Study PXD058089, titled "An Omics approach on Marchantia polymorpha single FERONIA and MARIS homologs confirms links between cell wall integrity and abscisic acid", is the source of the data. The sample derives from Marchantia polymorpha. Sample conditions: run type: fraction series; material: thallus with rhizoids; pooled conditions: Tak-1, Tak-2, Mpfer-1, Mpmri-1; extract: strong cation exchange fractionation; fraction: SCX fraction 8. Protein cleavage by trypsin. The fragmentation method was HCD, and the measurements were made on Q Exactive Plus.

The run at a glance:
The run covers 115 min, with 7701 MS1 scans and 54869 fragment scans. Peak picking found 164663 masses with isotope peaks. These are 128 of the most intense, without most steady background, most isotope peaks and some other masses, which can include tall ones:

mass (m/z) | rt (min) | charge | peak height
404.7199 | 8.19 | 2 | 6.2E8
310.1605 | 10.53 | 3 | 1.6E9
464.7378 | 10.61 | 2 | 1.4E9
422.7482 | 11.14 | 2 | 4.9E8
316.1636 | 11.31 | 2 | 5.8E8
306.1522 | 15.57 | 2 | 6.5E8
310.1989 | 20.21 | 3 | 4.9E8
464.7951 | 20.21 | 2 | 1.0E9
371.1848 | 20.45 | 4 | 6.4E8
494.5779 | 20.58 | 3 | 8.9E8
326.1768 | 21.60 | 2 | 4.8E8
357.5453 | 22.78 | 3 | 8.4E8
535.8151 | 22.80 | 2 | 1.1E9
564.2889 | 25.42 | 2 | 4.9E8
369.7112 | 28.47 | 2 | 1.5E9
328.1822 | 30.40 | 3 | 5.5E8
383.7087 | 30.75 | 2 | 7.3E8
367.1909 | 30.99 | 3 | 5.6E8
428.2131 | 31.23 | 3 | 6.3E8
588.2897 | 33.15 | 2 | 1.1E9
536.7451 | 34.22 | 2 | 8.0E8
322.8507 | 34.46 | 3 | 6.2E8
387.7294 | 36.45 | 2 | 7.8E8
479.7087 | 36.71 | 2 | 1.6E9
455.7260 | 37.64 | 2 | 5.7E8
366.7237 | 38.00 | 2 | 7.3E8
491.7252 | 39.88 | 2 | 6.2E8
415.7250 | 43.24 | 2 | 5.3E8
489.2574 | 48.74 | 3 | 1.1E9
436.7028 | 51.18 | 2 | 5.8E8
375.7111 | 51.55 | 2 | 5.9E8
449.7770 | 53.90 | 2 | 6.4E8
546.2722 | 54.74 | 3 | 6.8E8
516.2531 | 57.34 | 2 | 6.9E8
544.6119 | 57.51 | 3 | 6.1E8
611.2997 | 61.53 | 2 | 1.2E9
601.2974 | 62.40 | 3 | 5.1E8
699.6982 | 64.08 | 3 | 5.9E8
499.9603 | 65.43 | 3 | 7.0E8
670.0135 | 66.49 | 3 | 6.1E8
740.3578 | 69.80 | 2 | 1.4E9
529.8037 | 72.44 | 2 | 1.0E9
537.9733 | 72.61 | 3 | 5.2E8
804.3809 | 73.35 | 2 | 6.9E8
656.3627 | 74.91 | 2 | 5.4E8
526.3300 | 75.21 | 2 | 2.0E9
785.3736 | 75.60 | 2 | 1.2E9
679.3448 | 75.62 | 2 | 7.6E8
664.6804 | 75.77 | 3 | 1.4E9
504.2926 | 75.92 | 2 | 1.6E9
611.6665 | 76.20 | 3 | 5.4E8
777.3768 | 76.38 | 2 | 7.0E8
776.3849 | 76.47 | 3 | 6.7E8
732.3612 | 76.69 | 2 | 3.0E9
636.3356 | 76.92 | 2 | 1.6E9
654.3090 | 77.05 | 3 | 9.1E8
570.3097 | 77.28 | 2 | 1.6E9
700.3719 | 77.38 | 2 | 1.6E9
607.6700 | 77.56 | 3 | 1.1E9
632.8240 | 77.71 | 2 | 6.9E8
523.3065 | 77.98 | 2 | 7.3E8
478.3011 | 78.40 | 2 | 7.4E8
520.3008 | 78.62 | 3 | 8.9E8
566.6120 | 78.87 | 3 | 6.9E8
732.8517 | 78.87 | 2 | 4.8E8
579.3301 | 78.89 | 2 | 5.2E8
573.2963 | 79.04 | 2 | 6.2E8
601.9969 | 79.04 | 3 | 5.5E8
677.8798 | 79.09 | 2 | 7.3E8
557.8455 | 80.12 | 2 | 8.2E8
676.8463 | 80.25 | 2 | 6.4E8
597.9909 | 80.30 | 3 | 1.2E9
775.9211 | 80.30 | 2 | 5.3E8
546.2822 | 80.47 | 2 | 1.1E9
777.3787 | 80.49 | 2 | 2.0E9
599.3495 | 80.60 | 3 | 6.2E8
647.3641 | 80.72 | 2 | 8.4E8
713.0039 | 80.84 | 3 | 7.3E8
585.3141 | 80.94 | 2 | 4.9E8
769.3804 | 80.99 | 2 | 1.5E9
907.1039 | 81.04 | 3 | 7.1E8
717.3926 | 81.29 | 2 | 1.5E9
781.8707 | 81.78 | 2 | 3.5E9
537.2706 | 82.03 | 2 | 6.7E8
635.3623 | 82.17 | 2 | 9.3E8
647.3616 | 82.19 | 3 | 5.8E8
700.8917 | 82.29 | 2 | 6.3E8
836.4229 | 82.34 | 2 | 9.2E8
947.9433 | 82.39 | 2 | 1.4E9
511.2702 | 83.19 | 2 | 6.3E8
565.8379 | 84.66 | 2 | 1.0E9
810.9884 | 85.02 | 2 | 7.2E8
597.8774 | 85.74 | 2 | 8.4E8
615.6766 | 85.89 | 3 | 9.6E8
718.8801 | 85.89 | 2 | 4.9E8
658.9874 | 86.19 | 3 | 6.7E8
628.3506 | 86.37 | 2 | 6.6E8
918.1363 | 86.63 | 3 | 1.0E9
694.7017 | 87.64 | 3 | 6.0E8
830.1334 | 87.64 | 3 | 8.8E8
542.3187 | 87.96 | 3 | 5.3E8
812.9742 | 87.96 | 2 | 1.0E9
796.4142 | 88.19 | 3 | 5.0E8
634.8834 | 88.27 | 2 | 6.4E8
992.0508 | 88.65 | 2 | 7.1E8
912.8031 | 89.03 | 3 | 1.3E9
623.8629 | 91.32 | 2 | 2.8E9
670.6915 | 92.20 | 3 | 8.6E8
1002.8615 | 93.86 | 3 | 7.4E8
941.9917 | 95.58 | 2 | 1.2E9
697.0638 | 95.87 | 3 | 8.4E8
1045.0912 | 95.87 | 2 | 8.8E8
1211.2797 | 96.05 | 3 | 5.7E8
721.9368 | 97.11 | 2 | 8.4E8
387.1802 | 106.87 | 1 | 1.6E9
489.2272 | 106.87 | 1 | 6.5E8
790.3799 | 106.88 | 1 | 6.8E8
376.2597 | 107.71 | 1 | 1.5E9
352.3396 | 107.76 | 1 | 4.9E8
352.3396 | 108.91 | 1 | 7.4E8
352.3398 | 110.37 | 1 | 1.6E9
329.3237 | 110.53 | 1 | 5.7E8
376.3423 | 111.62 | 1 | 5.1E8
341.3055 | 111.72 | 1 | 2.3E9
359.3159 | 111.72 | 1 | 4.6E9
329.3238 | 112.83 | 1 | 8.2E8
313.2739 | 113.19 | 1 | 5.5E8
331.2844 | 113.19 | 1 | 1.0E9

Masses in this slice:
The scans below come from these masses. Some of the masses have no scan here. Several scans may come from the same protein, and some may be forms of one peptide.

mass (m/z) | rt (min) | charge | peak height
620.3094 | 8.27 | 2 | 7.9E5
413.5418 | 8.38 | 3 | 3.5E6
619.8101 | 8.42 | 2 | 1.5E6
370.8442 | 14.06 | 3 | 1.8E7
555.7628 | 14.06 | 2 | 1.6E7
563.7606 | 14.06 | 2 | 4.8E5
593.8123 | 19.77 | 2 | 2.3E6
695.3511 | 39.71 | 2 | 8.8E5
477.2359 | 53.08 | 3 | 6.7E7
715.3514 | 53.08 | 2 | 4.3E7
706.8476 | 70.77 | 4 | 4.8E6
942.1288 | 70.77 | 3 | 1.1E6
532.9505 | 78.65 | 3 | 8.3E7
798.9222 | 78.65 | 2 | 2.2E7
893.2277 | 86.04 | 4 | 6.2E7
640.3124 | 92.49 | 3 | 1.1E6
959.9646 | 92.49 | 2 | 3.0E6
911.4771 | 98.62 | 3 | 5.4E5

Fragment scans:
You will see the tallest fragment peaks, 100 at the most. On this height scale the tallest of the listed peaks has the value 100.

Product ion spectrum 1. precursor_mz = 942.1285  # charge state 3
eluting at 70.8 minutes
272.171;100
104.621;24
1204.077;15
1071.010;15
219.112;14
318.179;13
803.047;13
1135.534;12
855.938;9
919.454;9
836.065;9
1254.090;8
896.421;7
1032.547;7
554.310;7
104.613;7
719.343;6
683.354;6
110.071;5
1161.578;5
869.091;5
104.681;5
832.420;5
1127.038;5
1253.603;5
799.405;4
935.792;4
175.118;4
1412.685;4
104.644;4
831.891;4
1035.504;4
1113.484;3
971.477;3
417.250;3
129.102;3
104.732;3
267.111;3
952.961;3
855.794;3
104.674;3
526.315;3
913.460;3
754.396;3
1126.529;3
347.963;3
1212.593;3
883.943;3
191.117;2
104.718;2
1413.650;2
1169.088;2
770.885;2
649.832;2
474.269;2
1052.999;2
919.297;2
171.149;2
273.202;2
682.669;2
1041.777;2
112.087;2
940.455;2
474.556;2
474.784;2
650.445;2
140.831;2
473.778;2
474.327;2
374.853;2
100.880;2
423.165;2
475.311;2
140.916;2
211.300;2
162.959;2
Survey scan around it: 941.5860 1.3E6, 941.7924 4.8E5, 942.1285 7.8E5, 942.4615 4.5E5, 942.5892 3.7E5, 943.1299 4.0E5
Top hit: AFVVHEAEDDLGKGGHELSLSTGNAGGR isolated at M+1
Match confidence: 0.99
Protein: Superoxide dismutase [Cu-Zn] (AXG93_1335s1460, A0A176W6N8)
Identified fragments: 1204.077 = y24 2+, 1071.010 = y22 2+, 219.112 = b2, 318.179 = b3, 1135.534 = y23 2+, 855.938 = y18 2+, 919.454 = y10, 836.065 = y25 3+, 896.421 = b17 2+, 1032.547 = y11, 554.310 = b5, 719.343 = y8, 683.354 = b6, 110.071 = immonium H, 1161.578 = y12, 869.091 = y26 3+, 832.420 = y9, 1127.038 = y23-NH3 2+, 1253.603 = y25 2+, 799.405 = y17 2+, 935.792 = parent-H2O 3+, 175.118 = y1, 1412.685 = y15, 831.891 = b16 2+, 1035.504 = y21 2+, 1113.484 = b10, 417.250 = b4, 267.111 = internal HE, 952.961 = b18 2+, 526.315 = a5, 913.460 = y19 2+, 754.396 = b7, 1126.529 = y23-H2O 2+, 191.117 = a2, 770.885 = y16 2+, 649.832 = y13 2+, 1052.999 = b20 2+, 112.087 = immonium R-NH3

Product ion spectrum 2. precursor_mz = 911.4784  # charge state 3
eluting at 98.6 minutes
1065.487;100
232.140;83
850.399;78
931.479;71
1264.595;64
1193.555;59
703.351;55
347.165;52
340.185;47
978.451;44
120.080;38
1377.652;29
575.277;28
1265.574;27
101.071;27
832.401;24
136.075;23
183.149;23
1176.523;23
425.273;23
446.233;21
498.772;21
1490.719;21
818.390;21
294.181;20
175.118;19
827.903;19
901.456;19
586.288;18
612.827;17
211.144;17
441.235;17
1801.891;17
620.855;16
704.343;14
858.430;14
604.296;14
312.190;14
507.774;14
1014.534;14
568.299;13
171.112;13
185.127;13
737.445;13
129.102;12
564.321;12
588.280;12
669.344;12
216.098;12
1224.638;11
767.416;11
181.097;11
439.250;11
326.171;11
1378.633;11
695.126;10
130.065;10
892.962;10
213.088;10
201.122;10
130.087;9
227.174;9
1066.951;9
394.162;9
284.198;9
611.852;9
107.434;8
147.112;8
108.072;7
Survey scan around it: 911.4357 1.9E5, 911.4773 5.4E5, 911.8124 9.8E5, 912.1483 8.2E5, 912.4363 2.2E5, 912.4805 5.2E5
Top hit: LDPLETYVPTILLAQSQFQEVDGR
Match confidence: 0.99
Protein: DUF7880 domain-containing protein (AXG93_3163s1040, A0A176VSR7)
Identified fragments: 1065.487 = y9, 232.140 = y2, 850.399 = y7, 931.479 = b8, 1264.595 = y11, 1193.555 = y10, 703.351 = y6, 347.165 = y3, 340.185 = internal PLE, 978.451 = y8, 120.080 = immonium F, 1377.652 = y12, 575.277 = y5, 101.071 = immonium Q, 832.401 = b7, 136.075 = immonium Y, 183.149 = internal PL-CO, 1176.523 = y10-NH3, 425.273 = internal PTIL, 446.233 = y4, 294.181 = internal PTI-H2O, 175.118 = y1, 211.144 = internal PL, 441.235 = internal PLET, 604.296 = internal PLETY, 312.190 = internal PTI, 568.299 = b5, 185.127 = internal LA, 588.280 = y10-H2O 2+, 669.344 = b6, 216.098 = internal QS, 1224.638 = b11-H2O, 439.250 = b4, 326.171 = b3, 892.962 = y16-NH3 2+, 213.088 = internal DP, 201.122 = a2, 227.174 = internal IL, 394.162 = internal ETY

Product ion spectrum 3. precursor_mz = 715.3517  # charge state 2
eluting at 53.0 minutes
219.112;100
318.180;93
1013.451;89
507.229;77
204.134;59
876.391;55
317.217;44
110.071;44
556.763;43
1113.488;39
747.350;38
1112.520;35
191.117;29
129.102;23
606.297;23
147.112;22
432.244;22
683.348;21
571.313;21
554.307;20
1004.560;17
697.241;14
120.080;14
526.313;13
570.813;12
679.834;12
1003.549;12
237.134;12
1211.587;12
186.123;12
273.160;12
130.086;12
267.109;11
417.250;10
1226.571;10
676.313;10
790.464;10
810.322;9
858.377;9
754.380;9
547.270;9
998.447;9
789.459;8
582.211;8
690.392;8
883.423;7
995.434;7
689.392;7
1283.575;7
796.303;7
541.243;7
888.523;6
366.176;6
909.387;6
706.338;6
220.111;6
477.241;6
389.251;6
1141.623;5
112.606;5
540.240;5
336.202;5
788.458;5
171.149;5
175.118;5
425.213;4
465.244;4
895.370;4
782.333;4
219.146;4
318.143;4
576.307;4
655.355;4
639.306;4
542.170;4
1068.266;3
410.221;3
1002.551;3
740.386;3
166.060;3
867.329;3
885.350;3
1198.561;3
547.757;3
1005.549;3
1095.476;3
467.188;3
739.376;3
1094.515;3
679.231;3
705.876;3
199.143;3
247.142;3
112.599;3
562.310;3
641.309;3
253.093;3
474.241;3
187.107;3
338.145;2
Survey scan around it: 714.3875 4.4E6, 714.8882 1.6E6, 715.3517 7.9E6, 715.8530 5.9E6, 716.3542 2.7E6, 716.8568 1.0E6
Top hit: AFVVHEAEDDLGK
Match confidence: 0.99
Protein: Superoxide dismutase [Cu-Zn] (AXG93_1335s1460, A0A176W6N8)
Identified fragments: 219.112 = b2, 318.180 = b3, 1013.451 = y9, 507.229 = y9 2+, 204.134 = y2, 876.391 = y8, 317.217 = y3, 110.071 = immonium H, 556.763 = y10 2+, 1113.488 = b10, 747.350 = y7, 1112.520 = y10, 191.117 = a2, 129.102 = y1-H2O, 606.297 = y11 2+, 147.112 = y1, 432.244 = y4, 683.348 = b6, 554.307 = b5, 120.080 = immonium F, 526.313 = a5, 679.834 = y12 2+, 237.134 = internal VH, 1211.587 = y11, 186.123 = y2-H2O, 130.086 = y1-NH3, 267.109 = internal HE, 417.250 = b4, 1226.571 = b11, 676.313 = y6, 858.377 = y8-H2O, 754.380 = b7, 547.270 = y5, 998.447 = b9, 883.423 = b8, 995.434 = y9-H2O, 366.176 = internal VHE, 706.338 = parent-H2O 2+, 389.251 = a4, 336.202 = internal VVH, 171.149 = internal VV-CO, 465.244 = internal VVHE, 219.146 = internal FV-CO, 655.355 = a6, 547.757 = y10-H2O 2+, 1095.476 = b10-H2O, 467.188 = internal HEAE, 1094.515 = y10-H2O, 199.143 = internal VV, 247.142 = internal FV, 187.107 = y2-NH3, 338.145 = internal HEA
Probably co-isolated: SSIHDVVLVGGSTR (2+), giving 175.118 = y1, 425.213 = b4, 477.241 = y5, 540.240 = b5, 576.307 = y6, 639.306 = b6, 689.392 = y7, 788.458 = y8, 1002.551 = y10

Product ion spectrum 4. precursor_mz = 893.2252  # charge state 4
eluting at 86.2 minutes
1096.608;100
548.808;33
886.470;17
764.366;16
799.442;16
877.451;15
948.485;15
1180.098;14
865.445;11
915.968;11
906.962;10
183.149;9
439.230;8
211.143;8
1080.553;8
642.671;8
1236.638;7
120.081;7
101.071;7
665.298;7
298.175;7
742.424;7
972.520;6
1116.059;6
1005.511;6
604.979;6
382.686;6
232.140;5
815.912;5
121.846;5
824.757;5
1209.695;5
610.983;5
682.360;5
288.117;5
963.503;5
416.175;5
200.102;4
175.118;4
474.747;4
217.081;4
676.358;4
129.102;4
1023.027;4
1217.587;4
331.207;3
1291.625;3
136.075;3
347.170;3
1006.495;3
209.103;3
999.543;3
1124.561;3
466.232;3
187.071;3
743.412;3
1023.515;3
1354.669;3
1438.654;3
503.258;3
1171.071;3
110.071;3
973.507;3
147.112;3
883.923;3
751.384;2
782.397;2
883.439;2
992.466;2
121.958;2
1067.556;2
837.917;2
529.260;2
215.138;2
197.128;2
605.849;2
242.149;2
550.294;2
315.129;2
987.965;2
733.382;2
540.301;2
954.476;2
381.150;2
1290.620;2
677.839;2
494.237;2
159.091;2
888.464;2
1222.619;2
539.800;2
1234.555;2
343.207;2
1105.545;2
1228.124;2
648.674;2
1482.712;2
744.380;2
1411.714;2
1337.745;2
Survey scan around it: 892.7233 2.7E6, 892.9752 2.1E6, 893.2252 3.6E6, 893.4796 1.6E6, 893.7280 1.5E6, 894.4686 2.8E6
Top hit: HAGDLGNVIAGPDGKVEVTITDAQIPLSGPQSVVGR isolated at M+2
Match confidence: 0.99
Protein: Superoxide dismutase [Cu-Zn] (AXG93_1335s1460, A0A176W6N8)
Identified fragments: 1096.608 = y11, 548.808 = y11 2+, 886.470 = y9, 764.366 = b8, 799.442 = y8, 877.451 = b9, 948.485 = b10, 1180.098 = b24 2+, 865.445 = b18 2+, 915.968 = b19 2+, 906.962 = b19-H2O 2+, 183.149 = internal IP-CO, 439.230 = b9 2+, 211.143 = internal IP, 1080.553 = b22 2+, 1236.638 = b25 2+, 101.071 = immonium Q, 665.298 = b7, 298.175 = internal PLS, 742.424 = y7, 972.520 = b20 2+, 1116.059 = b23 2+, 1005.511 = b11, 382.686 = b8 2+, 232.140 = y2, 815.912 = b17 2+, 824.757 = b25 3+, 1209.695 = y12, 610.983 = b19 3+, 682.360 = b21 3+, 288.117 = internal TDA, 963.503 = b20-H2O 2+, 416.175 = internal TDAQ, 200.102 = internal AQ, 175.118 = y1, 474.747 = b10 2+, 217.081 = internal TD, 1023.027 = b21 2+, 1217.587 = b13, 331.207 = y3, 209.103 = b2, 999.543 = y10, 466.232 = b10-NH3 2+, 187.071 = internal DA, 503.258 = b11 2+, 110.071 = immonium H, 751.384 = b16 2+, 215.138 = internal TI, 197.128 = internal TI-H2O, 242.149 = internal QI, 315.129 = internal DAQ, 540.301 = y11-NH3 2+, 381.150 = b4, 494.237 = b5, 888.464 = parent-NH3 4+, 539.800 = y11-H2O 2+, 1228.124 = b25-NH3 2+, 648.674 = b20 3+, 744.380 = b23 3+, 1337.745 = y13

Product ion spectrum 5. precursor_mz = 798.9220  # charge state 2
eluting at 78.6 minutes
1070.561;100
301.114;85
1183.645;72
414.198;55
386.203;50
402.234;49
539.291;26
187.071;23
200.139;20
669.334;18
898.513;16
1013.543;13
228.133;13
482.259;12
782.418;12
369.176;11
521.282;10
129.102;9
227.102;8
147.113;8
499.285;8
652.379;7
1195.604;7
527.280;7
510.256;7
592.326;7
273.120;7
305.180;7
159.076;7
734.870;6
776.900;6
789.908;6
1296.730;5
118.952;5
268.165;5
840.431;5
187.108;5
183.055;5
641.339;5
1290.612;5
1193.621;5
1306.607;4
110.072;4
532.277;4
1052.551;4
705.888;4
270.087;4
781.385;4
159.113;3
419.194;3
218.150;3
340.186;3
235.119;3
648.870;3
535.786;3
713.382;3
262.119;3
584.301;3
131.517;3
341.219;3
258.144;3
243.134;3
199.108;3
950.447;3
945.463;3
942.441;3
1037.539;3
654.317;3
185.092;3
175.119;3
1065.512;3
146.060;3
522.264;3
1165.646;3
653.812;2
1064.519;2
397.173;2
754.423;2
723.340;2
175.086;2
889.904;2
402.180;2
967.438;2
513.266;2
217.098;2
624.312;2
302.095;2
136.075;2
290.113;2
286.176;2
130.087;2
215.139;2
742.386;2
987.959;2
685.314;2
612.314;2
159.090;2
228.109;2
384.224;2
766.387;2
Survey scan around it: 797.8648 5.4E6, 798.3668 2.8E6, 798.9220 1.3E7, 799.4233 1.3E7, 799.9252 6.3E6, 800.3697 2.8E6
Top hit: GENIIGDVFIHPSAK
Match confidence: 0.99
Protein: Nucleotidyl transferase domain-containing protein (Mp_6g00070, A0AAF6BLX8)
Identified fragments: 1070.561 = y10, 301.114 = b3, 1183.645 = y11, 414.198 = b4, 386.203 = a4, 402.234 = y4, 539.291 = y5, 187.071 = b2, 200.139 = y2-H2O, 898.513 = y8, 1013.543 = y9, 228.133 = internal NI, 782.418 = y7-NH3, 521.282 = y5-H2O, 129.102 = y1-H2O, 147.113 = y1, 499.285 = a5, 652.379 = y6, 1195.604 = b11, 527.280 = b5, 510.256 = b5-NH3, 592.326 = y11 2+, 273.120 = a3, 305.180 = y3, 159.076 = a2, 789.908 = parent-H2O 2+, 1296.730 = y12, 110.072 = immonium H, 1052.551 = y10-H2O, 705.888 = y13 2+, 419.194 = internal GDVF, 218.150 = y2, 235.119 = internal HP, 648.870 = y12 2+, 535.786 = y10 2+, 584.301 = b6, 341.219 = internal NII, 945.463 = b9, 185.092 = internal PS, 522.264 = y5-NH3, 1165.646 = y11-H2O, 397.173 = b4-NH3, 130.087 = y1-NH3, 384.224 = y4-H2O

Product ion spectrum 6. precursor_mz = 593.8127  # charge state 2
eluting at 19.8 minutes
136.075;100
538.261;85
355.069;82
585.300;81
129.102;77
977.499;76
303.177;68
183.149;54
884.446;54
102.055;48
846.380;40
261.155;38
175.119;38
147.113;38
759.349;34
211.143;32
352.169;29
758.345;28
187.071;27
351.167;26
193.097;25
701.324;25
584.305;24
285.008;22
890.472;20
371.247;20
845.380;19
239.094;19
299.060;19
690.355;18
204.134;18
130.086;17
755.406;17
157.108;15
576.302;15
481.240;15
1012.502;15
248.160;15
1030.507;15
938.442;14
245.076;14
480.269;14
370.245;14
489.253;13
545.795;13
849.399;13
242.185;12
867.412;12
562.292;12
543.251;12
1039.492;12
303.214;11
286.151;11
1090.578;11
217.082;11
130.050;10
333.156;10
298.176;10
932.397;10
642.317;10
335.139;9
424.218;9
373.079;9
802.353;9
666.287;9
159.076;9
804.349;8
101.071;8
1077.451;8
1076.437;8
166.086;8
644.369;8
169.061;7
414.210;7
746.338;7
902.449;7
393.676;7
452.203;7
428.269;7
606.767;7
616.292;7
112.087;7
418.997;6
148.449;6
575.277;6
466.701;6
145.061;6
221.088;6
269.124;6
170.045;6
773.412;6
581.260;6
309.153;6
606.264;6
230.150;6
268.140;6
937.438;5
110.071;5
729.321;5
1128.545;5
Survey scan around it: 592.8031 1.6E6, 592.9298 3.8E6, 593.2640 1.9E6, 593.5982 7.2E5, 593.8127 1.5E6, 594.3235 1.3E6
Top hit: RQEEVLEQR
Match confidence: 0.99
Protein: DEAD-box ATP-dependent RNA helicase 21 (AXG93_3040s1300, A0A176W1J4)
Identified fragments: 585.300 = parent-NH3 2+, 303.177 = y2, 884.446 = b7, 102.055 = immonium E, 175.119 = y1, 755.406 = b6, 157.108 = y1-H2O, 1012.502 = b8, 1030.507 = y8, 867.412 = b7-NH3, 543.251 = b4, 286.151 = y2-NH3, 642.317 = b5, 101.071 = immonium Q, 644.369 = y5, 414.210 = b3, 902.449 = y7, 112.087 = immonium R-NH3, 773.412 = y6, 268.140 = b2-NH3
Probably co-isolated: KKDEDEGESGYGGYGGK (3+), giving 147.113 = y1, 204.134 = y2, 261.155 = y3, 424.218 = y4, 481.240 = y5, 538.261 = y6, 616.292 = b5, 701.324 = y7, 758.345 = y8, 802.353 = b7, 845.380 = y9

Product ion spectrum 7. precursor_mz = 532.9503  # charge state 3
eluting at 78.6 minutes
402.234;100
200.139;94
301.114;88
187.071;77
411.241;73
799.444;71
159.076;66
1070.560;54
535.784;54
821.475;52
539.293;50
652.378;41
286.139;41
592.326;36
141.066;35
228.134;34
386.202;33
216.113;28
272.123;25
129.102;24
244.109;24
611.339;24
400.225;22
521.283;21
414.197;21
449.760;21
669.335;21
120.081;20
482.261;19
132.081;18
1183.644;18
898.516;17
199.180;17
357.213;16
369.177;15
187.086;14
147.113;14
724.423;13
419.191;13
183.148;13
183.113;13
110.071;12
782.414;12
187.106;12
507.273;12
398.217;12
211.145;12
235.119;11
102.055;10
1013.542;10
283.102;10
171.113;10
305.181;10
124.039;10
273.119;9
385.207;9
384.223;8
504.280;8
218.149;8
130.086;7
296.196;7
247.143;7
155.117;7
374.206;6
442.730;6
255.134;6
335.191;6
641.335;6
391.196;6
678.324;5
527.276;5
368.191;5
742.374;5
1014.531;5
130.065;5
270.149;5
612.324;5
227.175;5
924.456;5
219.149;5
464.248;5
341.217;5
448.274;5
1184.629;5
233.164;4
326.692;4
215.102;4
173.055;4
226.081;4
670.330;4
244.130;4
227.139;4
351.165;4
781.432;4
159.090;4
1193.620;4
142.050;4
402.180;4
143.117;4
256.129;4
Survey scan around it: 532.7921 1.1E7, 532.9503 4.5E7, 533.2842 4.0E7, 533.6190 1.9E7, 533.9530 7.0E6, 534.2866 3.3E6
The same neutral mass as scan 5, at another charge and at about the same time. The peaks in common include that scan's y5, y6, y8, y9, y10, y10 2+, y11 and y11 2+.
Top hit: GENIIGDVFIHPSAK
Match confidence: 0.99
Protein: Nucleotidyl transferase domain-containing protein (Mp_6g00070, A0AAF6BLX8)
Identified fragments: 402.234 = y4, 200.139 = y2-H2O, 301.114 = b3, 187.071 = b2, 799.444 = y7, 159.076 = a2, 1070.560 = y10, 535.784 = y10 2+, 539.293 = y5, 652.378 = y6, 286.139 = internal IGD, 592.326 = y11 2+, 228.134 = internal NI, 386.202 = a4, 272.123 = internal GDV, 129.102 = y1-H2O, 400.225 = y7 2+, 521.283 = y5-H2O, 414.197 = b4, 449.760 = y8 2+, 120.081 = immonium F, 1183.644 = y11, 898.516 = y8, 199.180 = internal II-CO, 147.113 = y1, 419.191 = internal GDVF, 110.071 = immonium H, 782.414 = y7-NH3, 187.106 = internal DV-CO, 507.273 = y9 2+, 398.217 = internal FIH, 235.119 = internal HP, 102.055 = immonium E, 1013.542 = y9, 283.102 = b3-H2O, 171.113 = internal IG, 305.181 = y3, 273.119 = a3, 385.207 = y4-NH3, 384.223 = y4-H2O, 218.149 = y2, 130.086 = y1-NH3, 247.143 = internal VF, 527.276 = b5, 270.149 = y5 2+, 227.175 = internal II, 219.149 = internal VF-CO, 341.217 = internal NII, 326.692 = y6 2+, 215.102 = internal DV, 173.055 = internal GD, 781.432 = y7-H2O, 143.117 = internal IG-CO, 256.129 = internal PSA

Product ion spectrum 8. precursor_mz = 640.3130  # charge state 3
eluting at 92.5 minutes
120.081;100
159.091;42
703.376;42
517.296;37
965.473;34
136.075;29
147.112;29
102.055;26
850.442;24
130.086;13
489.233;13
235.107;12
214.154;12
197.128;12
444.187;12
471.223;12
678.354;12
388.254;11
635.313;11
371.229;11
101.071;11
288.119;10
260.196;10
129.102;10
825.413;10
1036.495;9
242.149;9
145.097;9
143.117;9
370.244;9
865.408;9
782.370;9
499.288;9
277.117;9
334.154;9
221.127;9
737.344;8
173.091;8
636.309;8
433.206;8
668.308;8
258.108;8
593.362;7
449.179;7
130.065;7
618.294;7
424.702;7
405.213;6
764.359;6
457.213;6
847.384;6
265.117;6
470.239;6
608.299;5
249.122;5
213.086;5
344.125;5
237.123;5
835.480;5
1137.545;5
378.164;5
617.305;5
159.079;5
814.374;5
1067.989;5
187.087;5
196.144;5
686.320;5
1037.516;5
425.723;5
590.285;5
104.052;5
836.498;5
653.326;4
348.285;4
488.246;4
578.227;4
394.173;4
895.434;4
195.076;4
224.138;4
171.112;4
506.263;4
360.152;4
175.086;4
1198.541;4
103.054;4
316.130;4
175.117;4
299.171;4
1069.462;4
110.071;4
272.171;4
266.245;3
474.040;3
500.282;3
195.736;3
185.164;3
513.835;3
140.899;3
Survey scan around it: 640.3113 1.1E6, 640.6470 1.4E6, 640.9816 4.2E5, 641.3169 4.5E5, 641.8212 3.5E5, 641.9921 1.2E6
Top hit: QLYTFETADFWEQIK
Match confidence: 0.99
Protein: Nucleotidyl transferase domain-containing protein (Mp_6g00070, A0AAF6BLX8)
Identified fragments: 120.081 = immonium F, 159.091 = immonium W, 703.376 = y5, 517.296 = y4, 965.473 = y7, 136.075 = immonium Y, 147.112 = y1, 102.055 = immonium E, 850.442 = y6, 130.086 = y1-NH3, 489.233 = b4-NH3, 214.154 = a2, 444.187 = internal WEQ, 388.254 = y3, 635.313 = b5-H2O, 371.229 = y3-NH3, 101.071 = a1, 288.119 = internal TAD, 260.196 = y2, 129.102 = y1-H2O, 242.149 = b2, 145.097 = internal TA-CO, 370.244 = y3-H2O, 865.408 = b7-H2O, 782.370 = b6, 499.288 = y4-H2O, 277.117 = internal FE, 334.154 = internal FW, 221.127 = internal TF-CO, 173.091 = internal TA, 258.108 = internal EQ, 449.179 = internal DFW, 405.213 = b3, 764.359 = b6-H2O, 265.117 = internal YT, 249.122 = internal TF, 237.123 = internal YT-CO, 1137.545 = y9, 378.164 = internal TFE, 425.723 = y6 2+, 653.326 = b5, 488.246 = b4-H2O, 224.138 = b2-H2O, 506.263 = b4, 360.152 = internal TFE-H2O, 1198.541 = b10-H2O, 316.130 = internal WE

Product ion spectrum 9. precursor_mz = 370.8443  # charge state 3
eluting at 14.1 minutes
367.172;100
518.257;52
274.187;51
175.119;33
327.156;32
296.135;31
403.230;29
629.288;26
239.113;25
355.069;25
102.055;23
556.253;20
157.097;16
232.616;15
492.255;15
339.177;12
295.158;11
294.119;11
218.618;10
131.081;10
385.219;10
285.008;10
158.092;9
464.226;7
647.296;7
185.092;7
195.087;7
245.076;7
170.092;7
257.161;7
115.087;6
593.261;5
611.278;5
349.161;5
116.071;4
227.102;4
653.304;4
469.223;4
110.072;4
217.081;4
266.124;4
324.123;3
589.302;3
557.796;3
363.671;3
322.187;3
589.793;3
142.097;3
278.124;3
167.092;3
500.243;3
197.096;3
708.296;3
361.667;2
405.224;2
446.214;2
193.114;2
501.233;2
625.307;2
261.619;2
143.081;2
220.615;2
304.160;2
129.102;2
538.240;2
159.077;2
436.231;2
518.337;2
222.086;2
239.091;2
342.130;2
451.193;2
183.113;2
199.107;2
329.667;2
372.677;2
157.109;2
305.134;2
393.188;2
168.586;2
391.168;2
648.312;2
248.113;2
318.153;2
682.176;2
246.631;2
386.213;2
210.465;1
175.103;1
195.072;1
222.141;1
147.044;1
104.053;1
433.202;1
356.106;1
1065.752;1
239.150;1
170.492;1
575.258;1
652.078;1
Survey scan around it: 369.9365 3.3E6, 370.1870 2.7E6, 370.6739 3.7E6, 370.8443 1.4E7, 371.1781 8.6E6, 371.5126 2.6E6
Top hit: THGAPEDEVR
Match confidence: 0.99
Protein: Superoxide dismutase [Cu-Zn] (AXG93_1335s1460, A0A176W6N8)
Identified fragments: 367.172 = b4, 518.257 = y4, 274.187 = y2, 175.119 = y1, 296.135 = b3, 403.230 = y3, 629.288 = y5-H2O, 239.113 = b2, 102.055 = immonium E, 232.616 = b5 2+, 339.177 = a4, 385.219 = y3-H2O, 158.092 = y1-NH3, 464.226 = b5, 647.296 = y5, 195.087 = internal HG, 245.076 = internal ED, 257.161 = y2-NH3, 593.261 = b6, 349.161 = b4-H2O, 227.102 = internal PE, 110.072 = immonium H, 217.081 = internal ED-CO, 266.124 = internal HGA, 363.671 = y6-H2O 2+, 278.124 = b3-H2O, 167.092 = internal HG-CO, 500.243 = y4-H2O, 708.296 = b7, 446.214 = b5-H2O, 193.114 = y3-H2O 2+, 501.233 = y4-NH3, 436.231 = a5, 342.130 = internal PED, 199.107 = internal PE-CO, 372.677 = y6 2+, 157.109 = y1-H2O, 575.258 = b6-H2O

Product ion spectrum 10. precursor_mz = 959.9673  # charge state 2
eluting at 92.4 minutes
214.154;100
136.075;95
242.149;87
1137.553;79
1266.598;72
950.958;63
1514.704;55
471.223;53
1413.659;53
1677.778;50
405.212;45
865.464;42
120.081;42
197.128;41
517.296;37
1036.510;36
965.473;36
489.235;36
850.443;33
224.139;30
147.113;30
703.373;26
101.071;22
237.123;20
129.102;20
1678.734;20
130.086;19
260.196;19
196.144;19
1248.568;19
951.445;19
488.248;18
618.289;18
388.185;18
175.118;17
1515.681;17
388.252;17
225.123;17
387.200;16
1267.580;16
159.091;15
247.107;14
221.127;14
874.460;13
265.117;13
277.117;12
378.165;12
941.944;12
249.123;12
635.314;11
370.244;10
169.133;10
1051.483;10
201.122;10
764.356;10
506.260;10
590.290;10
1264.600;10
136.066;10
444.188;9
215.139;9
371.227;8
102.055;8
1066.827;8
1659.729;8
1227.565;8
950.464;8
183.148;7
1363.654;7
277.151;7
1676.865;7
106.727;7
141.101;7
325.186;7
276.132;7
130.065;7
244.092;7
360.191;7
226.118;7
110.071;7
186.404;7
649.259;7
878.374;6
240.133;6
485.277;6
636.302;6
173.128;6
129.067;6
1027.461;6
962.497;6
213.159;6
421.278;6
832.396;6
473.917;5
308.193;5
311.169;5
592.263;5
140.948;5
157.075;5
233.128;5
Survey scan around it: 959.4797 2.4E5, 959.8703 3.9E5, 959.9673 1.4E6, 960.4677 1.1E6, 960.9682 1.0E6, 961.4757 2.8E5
The same neutral mass as scan 8, at another charge and at about the same time. The peaks in common include scan 8's y1, y2, y3, y4, y5, y6, y7 and y9.
Top hit: QLYTFETADFWEQIK
Match confidence: 0.99
Protein: Nucleotidyl transferase domain-containing protein (Mp_6g00070, A0AAF6BLX8)
Identified fragments: 214.154 = a2, 136.075 = immonium Y, 242.149 = b2, 1137.553 = y9, 1266.598 = y10, 950.958 = parent-H2O 2+, 1514.704 = y12, 1413.659 = y11, 1677.778 = y13, 405.212 = b3, 120.081 = immonium F, 517.296 = y4, 1036.510 = y8, 965.473 = y7, 489.235 = b4-NH3, 850.443 = y6, 224.139 = b2-H2O, 147.113 = y1, 703.373 = y5, 101.071 = a1, 237.123 = internal YT-CO, 129.102 = y1-H2O, 130.086 = y1-NH3, 260.196 = y2, 951.445 = parent-NH3 2+, 488.248 = b4-H2O, 388.185 = b3-NH3, 388.252 = y3, 225.123 = b2-NH3, 387.200 = b3-H2O, 159.091 = immonium W, 247.107 = internal YT-H2O, 221.127 = internal TF-CO, 265.117 = internal YT, 277.117 = internal FE, 378.165 = internal TFE, 249.123 = internal TF, 635.314 = b5-H2O, 370.244 = y3-H2O, 764.356 = b6-H2O, 506.260 = b4, 444.188 = internal WEQ, 371.227 = y3-NH3, 102.055 = immonium E, 1659.729 = b13, 277.151 = internal LY, 636.302 = b5-NH3

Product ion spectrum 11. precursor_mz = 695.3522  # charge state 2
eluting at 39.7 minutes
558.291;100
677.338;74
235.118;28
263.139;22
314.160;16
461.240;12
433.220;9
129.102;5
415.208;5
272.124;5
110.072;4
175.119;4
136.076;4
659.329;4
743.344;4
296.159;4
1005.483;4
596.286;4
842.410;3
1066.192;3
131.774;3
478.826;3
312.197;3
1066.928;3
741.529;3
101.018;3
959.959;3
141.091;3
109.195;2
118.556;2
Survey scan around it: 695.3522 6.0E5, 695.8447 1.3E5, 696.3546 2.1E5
Top hit: none found

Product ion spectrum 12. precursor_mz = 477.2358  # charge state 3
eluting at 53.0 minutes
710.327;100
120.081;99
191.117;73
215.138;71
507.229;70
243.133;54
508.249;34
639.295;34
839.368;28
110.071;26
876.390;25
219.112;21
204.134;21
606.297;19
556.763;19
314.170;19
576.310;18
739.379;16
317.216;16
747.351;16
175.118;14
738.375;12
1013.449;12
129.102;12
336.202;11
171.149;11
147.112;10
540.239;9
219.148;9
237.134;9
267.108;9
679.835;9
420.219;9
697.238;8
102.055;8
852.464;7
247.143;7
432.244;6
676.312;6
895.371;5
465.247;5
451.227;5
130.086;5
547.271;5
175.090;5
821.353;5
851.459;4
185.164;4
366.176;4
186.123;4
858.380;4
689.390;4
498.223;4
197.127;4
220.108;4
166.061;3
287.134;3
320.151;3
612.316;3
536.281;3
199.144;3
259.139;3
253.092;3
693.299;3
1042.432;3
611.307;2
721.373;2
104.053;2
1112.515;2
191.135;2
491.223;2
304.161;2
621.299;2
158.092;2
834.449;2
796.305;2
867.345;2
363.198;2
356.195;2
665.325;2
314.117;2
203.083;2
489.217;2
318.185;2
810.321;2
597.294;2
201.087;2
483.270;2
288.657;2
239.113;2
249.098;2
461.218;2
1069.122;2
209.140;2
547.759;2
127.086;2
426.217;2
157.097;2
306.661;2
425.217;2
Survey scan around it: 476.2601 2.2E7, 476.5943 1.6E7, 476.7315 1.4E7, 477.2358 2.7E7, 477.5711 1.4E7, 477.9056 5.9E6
Same neutral mass as scan 3, in a different charge state and at about the same time. Shared peaks include scan 3's y7, y8, y9, y9 2+, y10, y10 2+, y11 2+ and y12 2+.
Top hit: AFVVHEAEDDLGK
Match confidence: 0.99
Protein: Superoxide dismutase [Cu-Zn] (AXG93_1335s1460, A0A176W6N8)
Identified fragments: 120.081 = immonium F, 191.117 = a2, 507.229 = y9 2+, 110.071 = immonium H, 876.390 = y8, 219.112 = b2, 204.134 = y2, 606.297 = y11 2+, 556.763 = y10 2+, 317.216 = y3, 747.351 = y7, 1013.449 = y9, 129.102 = y1-H2O, 336.202 = internal VVH, 171.149 = internal VV-CO, 147.112 = y1, 219.148 = internal FV-CO, 237.134 = internal VH, 267.108 = internal HE, 679.835 = y12 2+, 102.055 = immonium E, 247.143 = internal FV, 432.244 = y4, 676.312 = y6, 465.247 = internal VVHE, 130.086 = y1-NH3, 547.271 = y5, 366.176 = internal VHE, 186.123 = y2-H2O, 858.380 = y8-H2O, 498.223 = y9-H2O 2+, 199.144 = internal VV, 1112.515 = y10, 597.294 = y11-H2O 2+, 201.087 = internal EA, 483.270 = internal FVVH, 239.113 = internal HE-CO, 249.098 = internal HE-H2O, 209.140 = internal VH-CO, 547.759 = y10-H2O 2+
Probably co-isolated: SSIHDVVLVGGSTR (3+), giving 175.118 = y1, 363.198 = y3, 420.219 = y4, 540.239 = b5, 576.310 = y6, 689.390 = y7, 738.375 = b7, 851.459 = b8

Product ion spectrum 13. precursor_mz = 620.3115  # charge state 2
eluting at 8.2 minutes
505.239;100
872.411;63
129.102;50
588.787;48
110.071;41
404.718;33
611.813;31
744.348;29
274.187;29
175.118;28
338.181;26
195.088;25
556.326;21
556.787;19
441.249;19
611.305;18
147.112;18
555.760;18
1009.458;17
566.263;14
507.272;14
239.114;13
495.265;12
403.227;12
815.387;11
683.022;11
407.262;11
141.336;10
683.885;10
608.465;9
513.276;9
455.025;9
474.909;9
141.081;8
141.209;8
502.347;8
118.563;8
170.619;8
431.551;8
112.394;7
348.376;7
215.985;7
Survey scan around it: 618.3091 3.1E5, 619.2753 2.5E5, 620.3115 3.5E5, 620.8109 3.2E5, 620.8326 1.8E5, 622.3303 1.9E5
Top hit: KTHGAPEDEVR isolated at M+1
Match confidence: 0.99
Protein: Superoxide dismutase [Cu-Zn] (AXG93_1335s1460, A0A176W6N8)
Identified fragments: 505.239 = y9 2+, 872.411 = y8, 110.071 = immonium H, 744.348 = y6, 274.187 = y2, 175.118 = y1, 195.088 = internal HG, 555.760 = y10 2+, 1009.458 = y9, 239.114 = internal TH, 495.265 = b5, 403.227 = y3, 815.387 = y7

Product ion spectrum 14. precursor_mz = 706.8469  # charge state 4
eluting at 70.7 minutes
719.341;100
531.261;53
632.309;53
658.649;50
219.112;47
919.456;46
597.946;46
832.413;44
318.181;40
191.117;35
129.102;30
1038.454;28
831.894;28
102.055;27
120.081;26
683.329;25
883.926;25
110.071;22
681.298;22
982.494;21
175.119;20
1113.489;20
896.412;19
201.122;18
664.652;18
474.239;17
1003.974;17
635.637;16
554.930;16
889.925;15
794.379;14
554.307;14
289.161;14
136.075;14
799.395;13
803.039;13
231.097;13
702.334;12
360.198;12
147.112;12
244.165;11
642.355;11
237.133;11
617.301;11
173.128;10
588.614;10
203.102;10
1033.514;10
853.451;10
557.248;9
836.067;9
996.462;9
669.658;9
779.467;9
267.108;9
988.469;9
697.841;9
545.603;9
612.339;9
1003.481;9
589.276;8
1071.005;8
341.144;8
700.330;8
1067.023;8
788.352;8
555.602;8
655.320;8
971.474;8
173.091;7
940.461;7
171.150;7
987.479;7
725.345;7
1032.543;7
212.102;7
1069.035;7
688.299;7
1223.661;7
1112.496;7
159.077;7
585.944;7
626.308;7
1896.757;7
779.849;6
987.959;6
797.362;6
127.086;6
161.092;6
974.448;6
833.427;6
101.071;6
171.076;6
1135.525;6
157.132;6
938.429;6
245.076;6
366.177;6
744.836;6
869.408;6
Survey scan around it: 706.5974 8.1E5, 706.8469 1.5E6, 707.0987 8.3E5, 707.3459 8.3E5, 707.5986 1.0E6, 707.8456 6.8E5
Top hit: AFVVHEAEDDLGKGGHELSLSTGNAGGR isolated at M+1
Match confidence: 0.99
Protein: Superoxide dismutase [Cu-Zn] (AXG93_1335s1460, A0A176W6N8)
Identified fragments: 719.341 = y8, 531.261 = y6, 632.309 = y7, 219.112 = b2, 919.456 = y10, 597.946 = b17 3+, 832.413 = y9, 318.181 = b3, 191.117 = a2, 831.894 = b16 2+, 102.055 = immonium E, 120.081 = immonium F, 110.071 = immonium H, 175.119 = y1, 1113.489 = b10, 896.412 = b17 2+, 201.122 = internal LS, 664.652 = b19 3+, 474.239 = y5, 635.637 = b18 3+, 554.930 = b16 3+, 554.307 = b5, 289.161 = y3, 799.395 = y17 2+, 803.039 = y24 3+, 702.334 = parent-NH3 4+, 360.198 = y4, 237.133 = internal VH, 173.128 = internal LS-CO, 557.248 = b10 2+, 836.067 = y25 3+, 996.462 = b19 2+, 267.108 = internal HE, 988.469 = b19-NH3 2+ iso1, 1071.005 = y22 2+, 987.479 = b19-H2O 2+, 1032.543 = y11, 159.077 = internal TG, 987.959 = b19-NH3 2+, 1135.525 = y23 2+, 245.076 = internal ED, 366.177 = internal VHE

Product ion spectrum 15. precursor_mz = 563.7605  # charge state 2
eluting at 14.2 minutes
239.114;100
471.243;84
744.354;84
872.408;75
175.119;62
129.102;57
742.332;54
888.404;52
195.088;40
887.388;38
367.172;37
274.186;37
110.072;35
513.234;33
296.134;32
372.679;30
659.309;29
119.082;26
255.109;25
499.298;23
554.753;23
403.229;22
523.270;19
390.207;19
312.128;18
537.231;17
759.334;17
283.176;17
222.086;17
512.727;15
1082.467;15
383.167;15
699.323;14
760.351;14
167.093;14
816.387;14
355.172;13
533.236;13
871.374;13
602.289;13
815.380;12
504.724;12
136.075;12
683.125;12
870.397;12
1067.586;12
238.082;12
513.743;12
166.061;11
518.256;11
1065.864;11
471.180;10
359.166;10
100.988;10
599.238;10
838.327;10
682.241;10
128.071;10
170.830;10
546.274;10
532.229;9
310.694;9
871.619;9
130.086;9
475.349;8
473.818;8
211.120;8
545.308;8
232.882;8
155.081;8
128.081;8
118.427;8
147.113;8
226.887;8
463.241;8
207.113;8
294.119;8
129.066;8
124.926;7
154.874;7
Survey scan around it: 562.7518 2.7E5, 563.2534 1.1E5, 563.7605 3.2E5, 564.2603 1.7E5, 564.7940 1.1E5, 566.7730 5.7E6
Top hit: TH[Oxidation]GAPEDEVR
Match confidence: 0.40
Protein: Superoxide dismutase [Cu-Zn] (AXG93_1335s1460, A0A176W6N8), if the peptide is right
Identified fragments: 744.354 = y6, 872.408 = y8, 175.119 = y1, 274.186 = y2, 110.072 = immonium H, 513.234 = y9 2+, 372.679 = y6 2+, 255.109 = b2, 554.753 = parent-H2O 2+, 403.229 = y3, 312.128 = b3, 383.167 = b4, 355.172 = a4, 815.380 = y7, 504.724 = y9-NH3 2+, 518.256 = y4, 294.119 = b3-H2O

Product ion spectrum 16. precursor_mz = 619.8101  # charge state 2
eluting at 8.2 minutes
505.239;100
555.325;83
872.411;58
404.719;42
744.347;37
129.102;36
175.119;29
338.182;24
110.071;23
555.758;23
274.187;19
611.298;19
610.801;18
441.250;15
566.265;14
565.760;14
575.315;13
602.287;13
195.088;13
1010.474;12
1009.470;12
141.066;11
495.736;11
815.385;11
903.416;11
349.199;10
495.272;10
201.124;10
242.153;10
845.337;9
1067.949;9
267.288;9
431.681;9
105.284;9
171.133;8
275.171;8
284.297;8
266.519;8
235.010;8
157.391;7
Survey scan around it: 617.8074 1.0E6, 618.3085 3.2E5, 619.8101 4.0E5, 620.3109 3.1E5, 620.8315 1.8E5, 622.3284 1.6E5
Against scan 9, the neutral mass is about 128.09 Da heavier. Recurring here: scan 9's y1 and y2. Shifted by that mass: that scan's b4 to 495.272 (b5 here).
Top hit: KTHGAPEDEVR
Match confidence: 0.99
Protein: Superoxide dismutase [Cu-Zn] (AXG93_1335s1460, A0A176W6N8)
Identified fragments: 505.239 = y9 2+, 872.411 = y8, 744.347 = y6, 175.119 = y1, 110.071 = immonium H, 555.758 = y10 2+, 274.187 = y2, 611.298 = parent-NH3 2+, 610.801 = parent-H2O 2+, 195.088 = internal HG, 1010.474 = y9 iso1, 1009.470 = y9, 815.385 = y7, 349.199 = b3-H2O, 495.272 = b5

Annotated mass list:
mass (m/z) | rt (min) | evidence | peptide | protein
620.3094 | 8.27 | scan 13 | KTHGAPEDEVR isolated at M+1 | Superoxide dismutase [Cu-Zn] (A0A176W6N8)
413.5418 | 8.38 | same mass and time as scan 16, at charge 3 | KTHGAPEDEVR | Superoxide dismutase [Cu-Zn] (A0A176W6N8)
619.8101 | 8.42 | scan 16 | KTHGAPEDEVR | Superoxide dismutase [Cu-Zn] (A0A176W6N8)
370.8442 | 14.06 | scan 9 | THGAPEDEVR | Superoxide dismutase [Cu-Zn] (A0A176W6N8)
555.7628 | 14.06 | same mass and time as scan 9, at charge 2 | THGAPEDEVR | Superoxide dismutase [Cu-Zn] (A0A176W6N8)
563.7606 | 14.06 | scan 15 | TH[Oxidation]GAPEDEVR (only a guess) | Superoxide dismutase [Cu-Zn] (A0A176W6N8), if the peptide is right
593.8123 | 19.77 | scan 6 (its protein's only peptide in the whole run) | RQEEVLEQR | DEAD-box ATP-dependent RNA helicase 21 (A0A176W1J4) (rests on one peptide)
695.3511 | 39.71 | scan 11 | unassigned | -
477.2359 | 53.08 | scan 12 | AFVVHEAEDDLGK | Superoxide dismutase [Cu-Zn] (A0A176W6N8)
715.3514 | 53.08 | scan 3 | AFVVHEAEDDLGK | Superoxide dismutase [Cu-Zn] (A0A176W6N8)
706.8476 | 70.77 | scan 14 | AFVVHEAEDDLGKGGHELSLSTGNAGGR isolated at M+1 | Superoxide dismutase [Cu-Zn] (A0A176W6N8)
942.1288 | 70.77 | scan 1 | AFVVHEAEDDLGKGGHELSLSTGNAGGR isolated at M+1 | Superoxide dismutase [Cu-Zn] (A0A176W6N8)
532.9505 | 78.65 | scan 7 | GENIIGDVFIHPSAK | Nucleotidyl transferase domain-containing protein (A0AAF6BLX8)
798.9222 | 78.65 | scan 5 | GENIIGDVFIHPSAK | Nucleotidyl transferase domain-containing protein (A0AAF6BLX8)
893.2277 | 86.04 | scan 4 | HAGDLGNVIAGPDGKVEVTITDAQIPLSGPQSVVGR isolated at M+2 | Superoxide dismutase [Cu-Zn] (A0A176W6N8)
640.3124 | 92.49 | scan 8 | QLYTFETADFWEQIK | Nucleotidyl transferase domain-containing protein (A0AAF6BLX8)
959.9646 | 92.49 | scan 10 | QLYTFETADFWEQIK | Nucleotidyl transferase domain-containing protein (A0AAF6BLX8)
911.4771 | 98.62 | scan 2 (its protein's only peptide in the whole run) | LDPLETYVPTILLAQSQFQEVDGR | DUF7880 domain-containing protein (A0A176VSR7) (rests on one peptide)

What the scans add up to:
- Scans 1, 3, 4, 9, 12, 13, 14 and 16: 5 peptides of Superoxide dismutase [Cu-Zn] (AXG93_1335s1460, A0A176W6N8). These scans cover residues 72-146 of its 177 residues. Scan 15 may belong here too.
- Scans 5, 7, 8 and 10: 2 peptides of Nucleotidyl transferase domain-containing protein (Mp_6g00070, A0AAF6BLX8). These scans cover residues 250-264 and 291-305 of its 412 residues.